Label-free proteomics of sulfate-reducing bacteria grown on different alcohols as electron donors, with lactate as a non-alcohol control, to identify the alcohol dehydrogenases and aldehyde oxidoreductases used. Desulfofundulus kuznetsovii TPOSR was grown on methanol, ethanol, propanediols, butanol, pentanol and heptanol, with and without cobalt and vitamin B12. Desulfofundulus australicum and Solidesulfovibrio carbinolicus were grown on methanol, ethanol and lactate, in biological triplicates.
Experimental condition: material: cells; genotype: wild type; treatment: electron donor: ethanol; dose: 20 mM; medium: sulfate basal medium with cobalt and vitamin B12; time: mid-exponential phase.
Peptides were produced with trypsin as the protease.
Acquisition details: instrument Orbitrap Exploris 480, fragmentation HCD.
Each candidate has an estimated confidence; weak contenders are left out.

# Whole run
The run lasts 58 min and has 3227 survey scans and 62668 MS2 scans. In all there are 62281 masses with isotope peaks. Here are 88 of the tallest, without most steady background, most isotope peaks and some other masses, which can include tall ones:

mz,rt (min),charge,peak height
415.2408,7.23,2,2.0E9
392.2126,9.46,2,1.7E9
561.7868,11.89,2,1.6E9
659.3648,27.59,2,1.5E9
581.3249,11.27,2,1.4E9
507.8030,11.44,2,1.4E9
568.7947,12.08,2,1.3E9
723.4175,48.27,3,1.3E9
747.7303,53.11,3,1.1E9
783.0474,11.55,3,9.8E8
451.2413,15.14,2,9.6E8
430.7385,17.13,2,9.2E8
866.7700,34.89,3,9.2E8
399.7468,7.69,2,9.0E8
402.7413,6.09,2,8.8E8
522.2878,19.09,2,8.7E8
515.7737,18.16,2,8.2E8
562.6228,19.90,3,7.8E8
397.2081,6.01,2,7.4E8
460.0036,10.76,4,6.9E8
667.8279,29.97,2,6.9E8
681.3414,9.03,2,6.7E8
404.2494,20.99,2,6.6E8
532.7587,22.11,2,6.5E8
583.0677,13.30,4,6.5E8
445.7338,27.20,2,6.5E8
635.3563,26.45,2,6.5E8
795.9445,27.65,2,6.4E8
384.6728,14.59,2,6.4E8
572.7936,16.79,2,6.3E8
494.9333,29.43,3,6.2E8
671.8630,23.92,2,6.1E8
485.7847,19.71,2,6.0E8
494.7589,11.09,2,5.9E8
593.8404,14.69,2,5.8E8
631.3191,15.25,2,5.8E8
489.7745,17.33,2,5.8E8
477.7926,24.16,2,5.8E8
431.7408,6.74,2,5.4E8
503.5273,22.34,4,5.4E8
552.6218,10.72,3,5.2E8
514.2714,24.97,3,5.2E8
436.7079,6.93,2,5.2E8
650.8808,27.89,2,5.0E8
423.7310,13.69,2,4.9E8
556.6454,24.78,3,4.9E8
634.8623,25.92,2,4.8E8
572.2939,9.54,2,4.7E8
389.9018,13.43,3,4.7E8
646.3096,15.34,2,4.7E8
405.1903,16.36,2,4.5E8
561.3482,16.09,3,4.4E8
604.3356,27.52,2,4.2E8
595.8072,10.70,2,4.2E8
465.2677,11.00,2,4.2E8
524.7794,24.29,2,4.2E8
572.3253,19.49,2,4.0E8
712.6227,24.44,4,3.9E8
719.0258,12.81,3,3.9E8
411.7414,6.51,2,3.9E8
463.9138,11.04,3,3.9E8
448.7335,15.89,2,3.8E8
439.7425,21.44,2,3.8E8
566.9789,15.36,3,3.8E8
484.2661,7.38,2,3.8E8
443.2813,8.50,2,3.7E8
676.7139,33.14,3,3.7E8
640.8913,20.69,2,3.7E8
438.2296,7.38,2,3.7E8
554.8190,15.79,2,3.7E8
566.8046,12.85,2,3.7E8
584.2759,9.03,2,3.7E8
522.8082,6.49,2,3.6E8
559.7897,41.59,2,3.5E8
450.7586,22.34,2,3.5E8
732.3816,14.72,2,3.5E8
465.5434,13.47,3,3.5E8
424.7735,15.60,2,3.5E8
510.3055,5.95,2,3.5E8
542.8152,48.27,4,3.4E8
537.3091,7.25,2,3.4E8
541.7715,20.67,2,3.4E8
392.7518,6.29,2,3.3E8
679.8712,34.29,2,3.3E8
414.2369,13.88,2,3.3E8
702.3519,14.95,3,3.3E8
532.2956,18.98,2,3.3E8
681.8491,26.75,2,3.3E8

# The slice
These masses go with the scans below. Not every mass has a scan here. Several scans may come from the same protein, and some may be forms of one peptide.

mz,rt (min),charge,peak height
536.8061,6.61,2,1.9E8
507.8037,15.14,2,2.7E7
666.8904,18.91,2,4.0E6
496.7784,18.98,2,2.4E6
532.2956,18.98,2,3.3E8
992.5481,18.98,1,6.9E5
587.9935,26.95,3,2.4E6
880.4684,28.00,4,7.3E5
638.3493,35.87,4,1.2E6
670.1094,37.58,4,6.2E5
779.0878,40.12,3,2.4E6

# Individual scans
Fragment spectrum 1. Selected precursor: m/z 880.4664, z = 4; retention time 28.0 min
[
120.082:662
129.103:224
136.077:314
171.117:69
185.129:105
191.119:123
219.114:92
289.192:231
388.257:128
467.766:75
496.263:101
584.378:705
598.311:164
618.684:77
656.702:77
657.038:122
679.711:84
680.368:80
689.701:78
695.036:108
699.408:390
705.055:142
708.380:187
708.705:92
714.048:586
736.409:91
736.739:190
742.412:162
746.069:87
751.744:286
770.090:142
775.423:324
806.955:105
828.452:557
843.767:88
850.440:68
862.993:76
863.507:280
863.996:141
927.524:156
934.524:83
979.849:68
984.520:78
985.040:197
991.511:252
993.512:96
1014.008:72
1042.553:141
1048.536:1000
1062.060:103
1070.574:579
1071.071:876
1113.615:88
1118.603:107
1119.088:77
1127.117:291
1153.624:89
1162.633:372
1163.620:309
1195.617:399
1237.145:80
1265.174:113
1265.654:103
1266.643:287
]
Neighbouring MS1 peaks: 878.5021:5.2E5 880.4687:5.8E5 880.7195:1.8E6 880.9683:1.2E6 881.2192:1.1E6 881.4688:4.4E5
Fragment annotation: y3 (289.192) | y4 (388.257) | y6 (584.378) | y7 (699.408) | y8 (828.452) | y9 (991.511) | y9^2+ (496.263) | y10 (1048.536) | y11 (1195.617) | y11^2+ (598.311) | y12 (1266.643) | b2 (185.129) | b9 (934.524) | b9^2+ (467.766) | b16^2+ (862.993) | b17^2+ (927.524) | b17^3+ (618.684) | b18^2+ (985.040) | b18^3+ (657.038) | b19^3+ (695.036) | b20^2+ (1070.574) | b20^3+ (714.048) | b21^2+ (1127.117) | b21^3+ (751.744) | b22^2+ (1162.633) | b22^3+ (775.423) | y1-H2O (129.103) | b20-NH3^2+ (1062.060) | b21-NH3^2+ (1118.603) | b22-H2O^2+ (1153.624) | AF-CO internal (191.119) | AF internal (219.114) | immonium F (120.082) | immonium Y (136.077) | b20^2+ isotope (1071.071)
Leading candidate: LAVKNGVHDALKDHLIEN(+0.98)NGIAFGYEDPVVAAK
ID confidence: uncertain, 55%
Other contenders: LAVKNGVHDALKDHLIENN(+0.98)GIAFGYEDPVVAAK, outside chance, 25%; LAVKN(+0.98)GVHDALKDHLIENNGIAFGYEDPVVAAK, outside chance, 15%
Localization is not certain.
Protein: Large ribosomal subunit protein uL10 (rplJ, A0A4P6HP54, Solidesulfovibrio carbinolicus)

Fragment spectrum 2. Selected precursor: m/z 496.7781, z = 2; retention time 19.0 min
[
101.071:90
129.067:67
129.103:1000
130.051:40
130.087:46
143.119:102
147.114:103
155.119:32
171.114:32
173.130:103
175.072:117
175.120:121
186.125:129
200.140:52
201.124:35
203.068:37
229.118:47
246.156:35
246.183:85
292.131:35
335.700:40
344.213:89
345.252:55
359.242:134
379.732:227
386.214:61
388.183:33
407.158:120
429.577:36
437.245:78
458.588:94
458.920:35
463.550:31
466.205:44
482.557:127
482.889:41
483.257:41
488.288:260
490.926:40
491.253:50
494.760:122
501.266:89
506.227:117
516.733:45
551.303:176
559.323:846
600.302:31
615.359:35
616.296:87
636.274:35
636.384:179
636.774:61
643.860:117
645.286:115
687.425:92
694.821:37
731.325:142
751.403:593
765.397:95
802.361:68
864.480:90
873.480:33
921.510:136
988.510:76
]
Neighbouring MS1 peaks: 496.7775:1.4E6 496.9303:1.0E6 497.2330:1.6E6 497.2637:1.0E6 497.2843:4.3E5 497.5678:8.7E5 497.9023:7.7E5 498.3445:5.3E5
Fragment annotation: y1 (147.114) | y2 (246.183) | y3 (345.252) | y6 (751.403) | y7 (864.480) | y8 (921.510) | b2 (129.067) | y1-H2O (129.103) | y1-NH3 (130.087) | a2 (101.071)
Leading candidate: AGIDYQVVK
ID confidence: secure, 99%
Other contenders: nothing close
Protein: Large ribosomal subunit protein uL10 (rplJ, A0A4P6HP54, Solidesulfovibrio carbinolicus)

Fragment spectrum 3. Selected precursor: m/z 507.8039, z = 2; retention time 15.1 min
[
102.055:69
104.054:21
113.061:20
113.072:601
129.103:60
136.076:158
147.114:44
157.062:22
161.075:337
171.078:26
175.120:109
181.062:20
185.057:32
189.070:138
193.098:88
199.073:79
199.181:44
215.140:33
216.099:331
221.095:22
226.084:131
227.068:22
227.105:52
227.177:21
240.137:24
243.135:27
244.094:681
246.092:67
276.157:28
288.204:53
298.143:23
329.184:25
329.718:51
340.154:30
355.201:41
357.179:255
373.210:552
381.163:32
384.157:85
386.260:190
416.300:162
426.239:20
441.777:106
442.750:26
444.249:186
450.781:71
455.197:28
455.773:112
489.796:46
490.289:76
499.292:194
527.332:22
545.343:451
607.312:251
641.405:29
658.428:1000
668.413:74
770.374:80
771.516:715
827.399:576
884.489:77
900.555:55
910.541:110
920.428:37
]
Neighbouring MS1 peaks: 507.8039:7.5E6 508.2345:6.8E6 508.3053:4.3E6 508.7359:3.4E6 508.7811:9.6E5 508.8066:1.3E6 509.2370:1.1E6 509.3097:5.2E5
Fragment annotation: y1 (175.120) | y2 (288.204) | y3 (416.300) | y4 (545.343) | y5 (658.428) | y5^2+ (329.718) | y6 (771.516) | y6^2+ (386.260) | y7 (900.555) | y7^2+ (450.781) | b2 (244.094) | b3 (357.179) | y4-H2O (527.332) | y5-NH3 (641.405) | y7-H2O^2+ (441.777) | b2-H2O (226.084) | b2-NH3 (227.068) | b3-NH3 (340.154) | b6-H2O^2+ (355.201) | a2 (216.099) | a3 (329.184) | parent-NH3^2+ (499.292) | II-CO internal (199.181) | EI-CO internal (215.140) | II internal (227.177) | EI internal (243.135) | immonium E (102.055)
Leading candidate: NEIIEKLR
ID confidence: secure, 99%
Other contenders: nothing close
Protein: Large ribosomal subunit protein uL10 (rplJ, A0A4P6HP54, Solidesulfovibrio carbinolicus)
Further peaks fit a co-eluting peptide: GMGYYAPEK/2 at m/z 508.24, with y1 (147.114) | b2 (189.070) | b3 (246.092) | y2 (276.157) | y3 (373.210) | y4 (444.249) | y5 (607.312) | y6 (770.374) | y7 (827.399)

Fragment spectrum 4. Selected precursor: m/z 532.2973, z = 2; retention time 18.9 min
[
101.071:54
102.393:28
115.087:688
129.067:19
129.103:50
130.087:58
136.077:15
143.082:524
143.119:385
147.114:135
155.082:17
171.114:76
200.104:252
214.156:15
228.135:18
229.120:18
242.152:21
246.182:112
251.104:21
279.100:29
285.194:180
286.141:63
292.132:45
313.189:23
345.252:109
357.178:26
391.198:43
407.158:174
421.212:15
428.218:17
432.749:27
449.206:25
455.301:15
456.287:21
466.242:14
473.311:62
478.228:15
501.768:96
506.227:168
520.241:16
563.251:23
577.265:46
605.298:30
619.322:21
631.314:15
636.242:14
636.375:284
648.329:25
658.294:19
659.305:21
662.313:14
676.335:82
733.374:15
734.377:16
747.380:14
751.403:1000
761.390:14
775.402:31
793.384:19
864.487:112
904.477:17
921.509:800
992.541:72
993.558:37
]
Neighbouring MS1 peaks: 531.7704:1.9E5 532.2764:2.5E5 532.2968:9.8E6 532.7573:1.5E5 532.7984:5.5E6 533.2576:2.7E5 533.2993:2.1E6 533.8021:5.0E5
Compared with scan 2, the neutral mass is about 71.04 Da heavier. The two peak together, so the shorter may have broken off the longer in the ion source. Shared peaks include scan 2's y1, y2, y3, y6, y7 and y8. Moved by the same mass: scan 2's b2 to 200.104 (b3 here).
Fragment annotation: y1 (147.114) | y2 (246.182) | y3 (345.252) | y4 (473.311) | y5 (636.375) | y6 (751.403) | y7 (864.487) | y7^2+ (432.749) | y8 (921.509) | y9 (992.541) | b2 (143.082) | b3 (200.104) | b4 (313.189) | b5 (428.218) | y1-H2O (129.103) | y1-NH3 (130.087) | y4-H2O (455.301) | y4-NH3 (456.287) | y6-NH3 (734.377) | y8-NH3 (904.477) | a2 (115.087) | a4 (285.194) | AG internal (129.067) | GI-CO internal (143.119) | GI internal (171.114) | QV internal (228.135) | ID internal (229.120) | AGI internal (242.152) | DY-CO internal (251.104) | DY internal (279.100) | GID internal (286.141) | YQ internal (292.132) | AGID internal (357.178) | YQV internal (391.198) | DYQ internal (407.158) | GIDY internal (449.206) | DYQV internal (506.227) | IDYQ internal (520.241) | immonium Q (101.071) | immonium Y (136.077)
Leading candidate: AAGIDYQVVK
ID confidence: secure, 99%
Other contenders: nothing close
Protein: Large ribosomal subunit protein uL10 (rplJ, A0A4P6HP54, Solidesulfovibrio carbinolicus)

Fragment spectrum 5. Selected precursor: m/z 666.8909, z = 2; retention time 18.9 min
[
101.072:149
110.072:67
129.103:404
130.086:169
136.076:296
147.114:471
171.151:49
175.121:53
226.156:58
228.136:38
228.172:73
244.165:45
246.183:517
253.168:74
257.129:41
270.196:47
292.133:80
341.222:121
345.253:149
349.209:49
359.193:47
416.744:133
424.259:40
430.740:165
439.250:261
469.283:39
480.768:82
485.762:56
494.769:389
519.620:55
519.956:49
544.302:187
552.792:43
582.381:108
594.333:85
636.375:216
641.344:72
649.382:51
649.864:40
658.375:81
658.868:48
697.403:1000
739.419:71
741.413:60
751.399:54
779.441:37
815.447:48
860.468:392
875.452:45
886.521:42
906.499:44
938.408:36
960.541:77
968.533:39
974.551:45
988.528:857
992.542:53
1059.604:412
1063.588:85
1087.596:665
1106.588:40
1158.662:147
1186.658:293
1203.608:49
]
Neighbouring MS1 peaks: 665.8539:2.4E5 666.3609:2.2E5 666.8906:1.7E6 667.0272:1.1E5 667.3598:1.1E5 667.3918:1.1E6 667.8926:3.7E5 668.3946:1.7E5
Compared with scan 4, the neutral mass is about 269.19 Da heavier. The peaks in common include that scan's y1, y2, y3, y5, y6 and y9. Moved by the same mass: that scan's b4 to 582.381 (b6 here), b5 to 697.403 (b7 here).
Fragment annotation: y1 (147.114) | y2 (246.183) | y3 (345.253) | y5 (636.375) | y6 (751.399) | y9 (992.542) | y10 (1063.588) | b2 (270.196) | b6 (582.381) | b7 (697.403) | b7^2+ (349.209) | b8 (860.468) | b8^2+ (430.740) | b9 (988.528) | b9^2+ (494.769) | b10 (1087.596) | b10^2+ (544.302) | b11 (1186.658) | y1-H2O (129.103) | y1-NH3 (130.086) | y2-H2O (228.172) | y9-H2O (974.551) | b2-NH3 (253.168) | b9-H2O^2+ (485.762) | a10 (1059.604) | parent-NH3^2+ (658.375) | QV internal (228.136) | YQ internal (292.133) | immonium Q (101.072) | immonium Y (136.076)
Leading candidate: LRAAGIDYQVVK
ID confidence: secure, 99%
Other contenders: nothing close
Protein: Large ribosomal subunit protein uL10 (rplJ, A0A4P6HP54, Solidesulfovibrio carbinolicus)

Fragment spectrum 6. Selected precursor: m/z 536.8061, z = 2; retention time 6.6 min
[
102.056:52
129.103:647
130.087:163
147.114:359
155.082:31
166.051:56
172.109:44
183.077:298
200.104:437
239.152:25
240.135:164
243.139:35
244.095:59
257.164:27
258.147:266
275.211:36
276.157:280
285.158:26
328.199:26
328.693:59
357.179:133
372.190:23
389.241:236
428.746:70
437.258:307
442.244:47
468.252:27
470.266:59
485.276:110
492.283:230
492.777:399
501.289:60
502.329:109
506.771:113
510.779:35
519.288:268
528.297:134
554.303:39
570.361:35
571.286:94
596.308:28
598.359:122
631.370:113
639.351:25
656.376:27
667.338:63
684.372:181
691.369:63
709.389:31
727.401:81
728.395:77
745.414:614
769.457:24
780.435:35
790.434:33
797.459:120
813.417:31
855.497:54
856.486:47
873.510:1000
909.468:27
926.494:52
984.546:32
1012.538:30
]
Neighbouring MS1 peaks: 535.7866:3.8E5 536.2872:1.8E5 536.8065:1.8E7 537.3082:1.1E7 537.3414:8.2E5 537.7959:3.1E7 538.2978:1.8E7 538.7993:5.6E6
Fragment annotation: y1 (147.114) | y2 (276.157) | y3 (389.241) | y4 (502.329) | y5 (631.370) | y6 (745.414) | y7 (873.510) | y7^2+ (437.258) | y8^2+ (501.289) | b2 (200.104) | b3 (328.199) | b4 (442.244) | b5 (571.286) | b6 (684.372) | b7 (797.459) | b8 (926.494) | y1-H2O (129.103) | y1-NH3 (130.087) | y2-H2O (258.147) | y6-H2O (727.401) | y7-H2O (855.497) | y7-NH3 (856.486) | y7-NH3^2+ (428.746) | y8-NH3 (984.546) | y8-H2O^2+ (492.283) | y8-NH3^2+ (492.777) | b2-NH3 (183.077) | b7-NH3 (780.435) | b8-NH3 (909.468) | a2 (172.109) | a6 (656.376) | a7 (769.457) | parent-NH3^2+ (528.297) | NE internal (244.095) | QK internal (257.164) | NEI internal (357.179) | KNE internal (372.190) | NEII internal (470.266) | KNEI internal (485.276) | immonium E (102.056)
Leading candidate: AQKNEIIEK
ID confidence: secure, 99%
Other contenders: nothing close
Protein: Large ribosomal subunit protein uL10 (rplJ, A0A4P6HP54, Solidesulfovibrio carbinolicus)

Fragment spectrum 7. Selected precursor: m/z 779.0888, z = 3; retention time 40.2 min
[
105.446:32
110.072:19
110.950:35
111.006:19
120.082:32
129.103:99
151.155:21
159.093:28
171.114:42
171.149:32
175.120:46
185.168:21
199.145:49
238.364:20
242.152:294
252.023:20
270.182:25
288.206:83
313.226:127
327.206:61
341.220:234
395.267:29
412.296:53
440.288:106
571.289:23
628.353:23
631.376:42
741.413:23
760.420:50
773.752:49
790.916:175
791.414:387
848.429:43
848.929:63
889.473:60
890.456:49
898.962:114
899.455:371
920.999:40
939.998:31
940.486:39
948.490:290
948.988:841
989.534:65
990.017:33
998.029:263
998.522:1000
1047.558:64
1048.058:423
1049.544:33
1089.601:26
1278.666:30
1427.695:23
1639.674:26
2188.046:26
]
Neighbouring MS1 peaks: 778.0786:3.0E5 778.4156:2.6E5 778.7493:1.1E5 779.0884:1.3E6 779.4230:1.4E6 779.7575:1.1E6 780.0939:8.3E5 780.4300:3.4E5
Fragment annotation: y1 (175.120) | y2 (288.206) | y5 (631.376) | y6 (760.420) | y7 (889.473) | y9 (1089.601) | y13^2+ (790.916) | y14^2+ (848.429) | y15^2+ (898.962) | y16^2+ (948.490) | y17^2+ (998.029) | y18^2+ (1047.558) | b3 (242.152) | b4 (341.220) | b5 (440.288) | a4 (313.226) | a5 (412.296) | GIV internal (270.182) | immonium F (120.082) | y14^2+ isotope (848.929)
Leading candidate: AGIVVVTDFRGMTVEELTELR
ID confidence: secure, 99%
Other contenders: nothing close
Protein: Large ribosomal subunit protein uL10 (rplJ, A0A4P6HP54, Solidesulfovibrio carbinolicus)

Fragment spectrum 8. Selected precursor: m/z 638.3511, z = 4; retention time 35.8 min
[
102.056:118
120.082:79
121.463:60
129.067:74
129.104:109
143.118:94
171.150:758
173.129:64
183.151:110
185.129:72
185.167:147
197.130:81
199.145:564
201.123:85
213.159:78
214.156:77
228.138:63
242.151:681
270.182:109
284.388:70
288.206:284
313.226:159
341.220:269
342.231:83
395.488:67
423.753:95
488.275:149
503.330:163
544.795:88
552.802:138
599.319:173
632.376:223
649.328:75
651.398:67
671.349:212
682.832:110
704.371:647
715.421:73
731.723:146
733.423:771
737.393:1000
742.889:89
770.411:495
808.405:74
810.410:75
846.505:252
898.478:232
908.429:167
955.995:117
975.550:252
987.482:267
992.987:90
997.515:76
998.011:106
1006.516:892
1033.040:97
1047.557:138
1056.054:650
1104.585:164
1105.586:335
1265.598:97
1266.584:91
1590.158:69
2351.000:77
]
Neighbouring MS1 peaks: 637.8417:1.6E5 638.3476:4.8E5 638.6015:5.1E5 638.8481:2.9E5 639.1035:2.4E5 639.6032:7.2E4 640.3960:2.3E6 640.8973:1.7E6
Relative to scan 7, this peptide measures about 215.13 Da heavier. The peaks in common include that scan's b3 and b4. Shifted by that mass, divided by the ion's charge: that scan's y2 to 503.330 (y4 here), y5 to 846.505 (y7 here), y6 to 975.550 (y8 here), y7 to 1104.585 (y9 here), y13^2+ to 898.478 (y15^2+ here).
Fragment annotation: y4 (503.330) | y5 (632.376) | y6 (733.423) | y7 (846.505) | y7^2+ (423.753) | y8 (975.550) | y8^2+ (488.275) | y9 (1104.585) | y9^2+ (552.802) | y15^2+ (898.478) | y15^3+ (599.319) | y16^2+ (955.995) | y17^2+ (1006.516) | y17^3+ (671.349) | y18^2+ (1056.054) | y18^3+ (704.371) | y19^2+ (1105.586) | y19^3+ (737.393) | y20^3+ (770.411) | b2 (129.067) | b3 (242.151) | b4 (341.220) | y1-H2O (129.104) | y6-H2O (715.421) | y17-H2O^2+ (997.515) | y17-NH3^2+ (998.011) | a3 (214.156) | a4 (313.226) | VV-CO internal (171.150) | VT-CO internal (173.129) | IV-CO internal (185.167) | VV internal (199.145) | VT internal (201.123) | IV internal (213.159) | GIV internal (270.182) | immonium E (102.056) | immonium F (120.082)
Leading candidate: AGIVVVTDFRGMTVEELTELRSK
ID confidence: secure, 99%
Other contenders: nothing close
Protein: Large ribosomal subunit protein uL10 (rplJ, A0A4P6HP54, Solidesulfovibrio carbinolicus)

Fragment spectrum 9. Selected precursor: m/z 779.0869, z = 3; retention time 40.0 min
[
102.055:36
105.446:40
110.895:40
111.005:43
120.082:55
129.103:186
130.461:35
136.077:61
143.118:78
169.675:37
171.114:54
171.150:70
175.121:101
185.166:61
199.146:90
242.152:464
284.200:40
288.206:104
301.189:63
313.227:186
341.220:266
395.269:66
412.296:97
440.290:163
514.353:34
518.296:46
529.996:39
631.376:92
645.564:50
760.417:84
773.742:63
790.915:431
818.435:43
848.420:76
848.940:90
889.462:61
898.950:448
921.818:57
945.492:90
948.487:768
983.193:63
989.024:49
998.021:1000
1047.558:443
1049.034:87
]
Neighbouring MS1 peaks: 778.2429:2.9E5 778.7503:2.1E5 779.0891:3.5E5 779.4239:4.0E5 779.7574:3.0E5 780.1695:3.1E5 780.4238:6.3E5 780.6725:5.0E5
The same precursor as scan 7 and at about the same time. The peaks in common include that scan's y6, y7, y13^2+, y14^2+, y15^2+, y16^2+, y17^2+ and y18^2+.
Fragment annotation: y1 (175.121) | y2 (288.206) | y4 (518.296) | y5 (631.376) | y6 (760.417) | y7 (889.462) | y13^2+ (790.915) | y14^2+ (848.420) | y15^2+ (898.950) | y16^2+ (948.487) | y17^2+ (998.021) | y18^2+ (1047.558) | b3 (242.152) | b4 (341.220) | b5 (440.290) | y17-H2O^2+ (989.024) | a4 (313.227) | a5 (412.296) | GI-CO internal (143.118) | GI internal (171.114) | VV-CO internal (171.150) | VV internal (199.146) | immonium E (102.055) | immonium F (120.082)
Leading candidate: AGIVVVTDFRGMTVEELTELR
ID confidence: secure, 99%
Other contenders: nothing close
Protein: Large ribosomal subunit protein uL10 (rplJ, A0A4P6HP54, Solidesulfovibrio carbinolicus)

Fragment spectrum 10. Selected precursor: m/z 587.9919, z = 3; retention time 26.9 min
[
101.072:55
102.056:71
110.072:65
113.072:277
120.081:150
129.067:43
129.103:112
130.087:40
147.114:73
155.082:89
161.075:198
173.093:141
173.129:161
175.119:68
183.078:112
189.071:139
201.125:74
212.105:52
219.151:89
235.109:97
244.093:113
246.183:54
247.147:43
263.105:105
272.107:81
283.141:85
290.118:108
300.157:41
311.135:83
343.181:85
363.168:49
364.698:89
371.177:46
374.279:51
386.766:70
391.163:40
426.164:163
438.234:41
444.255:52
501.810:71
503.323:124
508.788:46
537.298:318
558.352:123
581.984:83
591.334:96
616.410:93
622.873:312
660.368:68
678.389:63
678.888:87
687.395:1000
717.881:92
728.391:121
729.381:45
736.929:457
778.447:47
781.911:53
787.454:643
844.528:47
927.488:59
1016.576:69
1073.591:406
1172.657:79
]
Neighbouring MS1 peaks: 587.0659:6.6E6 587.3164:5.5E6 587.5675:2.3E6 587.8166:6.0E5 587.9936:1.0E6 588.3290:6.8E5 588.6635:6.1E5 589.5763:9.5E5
Fragment annotation: y1 (175.119) | y6^2+ (386.766) | y8^2+ (501.810) | y9^2+ (558.352) | y10^2+ (622.873) | y11^2+ (687.395) | y12^2+ (736.929) | y13^2+ (787.454) | b2 (189.071) | b3 (290.118) | y11-H2O^2+ (678.389) | y11-NH3^2+ (678.888) | y13-H2O^2+ (778.447) | b3-H2O (272.107) | b4-H2O (371.177) | a2 (161.075) | parent-H2O^3+ (581.984) | TV-CO internal (173.129) | TV internal (201.125) | immonium E (102.056)
Leading candidate: GMTVEELTELRSKLR
ID confidence: secure, 99%
Other contenders: nothing close
Protein: Large ribosomal subunit protein uL10 (rplJ, A0A4P6HP54, Solidesulfovibrio carbinolicus)
Further peaks fit a co-eluting peptide: EAGADFVGGDDLIEKVK/3 at m/z 588.30, with y1 (147.114) | y2 (246.183) | y3 (374.279) | y4 (503.323) | y5 (616.410) | y10 (1073.591) | y11 (1172.657)

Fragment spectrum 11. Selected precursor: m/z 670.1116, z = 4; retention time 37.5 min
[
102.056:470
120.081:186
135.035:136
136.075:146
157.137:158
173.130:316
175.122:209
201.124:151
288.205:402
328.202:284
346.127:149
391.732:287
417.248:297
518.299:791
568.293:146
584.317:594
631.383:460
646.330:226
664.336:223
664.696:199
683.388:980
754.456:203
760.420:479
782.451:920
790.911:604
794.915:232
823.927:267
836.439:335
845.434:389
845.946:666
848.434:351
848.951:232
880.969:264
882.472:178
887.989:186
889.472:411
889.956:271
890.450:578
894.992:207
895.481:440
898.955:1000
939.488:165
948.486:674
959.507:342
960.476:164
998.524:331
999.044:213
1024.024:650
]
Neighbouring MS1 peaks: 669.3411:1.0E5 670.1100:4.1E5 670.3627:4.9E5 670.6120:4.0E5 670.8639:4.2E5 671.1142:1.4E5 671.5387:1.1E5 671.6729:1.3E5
Against scan 7, the neutral mass is about 342.17 Da heavier. The peaks in common include scan 7's y2, y5, y6, y7, y13^2+, y14^2+, y15^2+ and y16^2+. Shifted by that mass: that scan's b3 to 584.317 (b6 here), b4 to 683.388 (b7 here), b5 to 782.451 (b8 here).
Fragment annotation: y1 (175.122) | y2 (288.205) | y3 (417.248) | y4 (518.299) | y5 (631.383) | y6 (760.420) | y7 (889.472) | y13^2+ (790.911) | y14^2+ (848.434) | y15^2+ (898.955) | y16^2+ (948.486) | b6 (584.317) | b7 (683.388) | b8 (782.451) | b8^2+ (391.732) | b15^2+ (794.915) | b16^2+ (845.434) | b17^2+ (894.992) | b18^2+ (959.507) | b19^2+ (1024.024) | y15-H2O^2+ (889.956) | y15-NH3^2+ (890.450) | y16-H2O^2+ (939.488) | b16-H2O^2+ (836.439) | VT-CO internal (173.130) | VT internal (201.124) | immonium E (102.056) | immonium F (120.081)
Leading candidate: ADRAGIVVVTDFRGMTVEELTELR
ID confidence: secure, 99%
Other contenders: nothing close
Protein: Large ribosomal subunit protein uL10 (rplJ, A0A4P6HP54, Solidesulfovibrio carbinolicus)

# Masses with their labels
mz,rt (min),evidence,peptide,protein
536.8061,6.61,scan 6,AQKNEIIEK,rplJ
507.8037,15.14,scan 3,NEIIEKLR,rplJ
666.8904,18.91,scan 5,LRAAGIDYQVVK,rplJ
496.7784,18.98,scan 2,AGIDYQVVK,rplJ
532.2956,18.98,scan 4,AAGIDYQVVK,rplJ
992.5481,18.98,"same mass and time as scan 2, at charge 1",AGIDYQVVK,rplJ
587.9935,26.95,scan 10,GMTVEELTELRSKLR,rplJ
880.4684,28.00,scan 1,LAVKNGVHDALKDHLIEN(+0.98)NGIAFGYEDPVVAAK (site uncertain),rplJ
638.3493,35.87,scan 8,AGIVVVTDFRGMTVEELTELRSK,rplJ
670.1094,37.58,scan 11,ADRAGIVVVTDFRGMTVEELTELR,rplJ
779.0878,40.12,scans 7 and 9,AGIVVVTDFRGMTVEELTELR,rplJ

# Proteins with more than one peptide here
- Scans 1, 2, 3, 4, 5, 6, 7, 8, 9, 10 and 11: 10 peptides of Large ribosomal subunit protein uL10 (rplJ, A0A4P6HP54, Solidesulfovibrio carbinolicus). These scans cover residues 4-14, 17-54 and 60-92 of its 173 residues.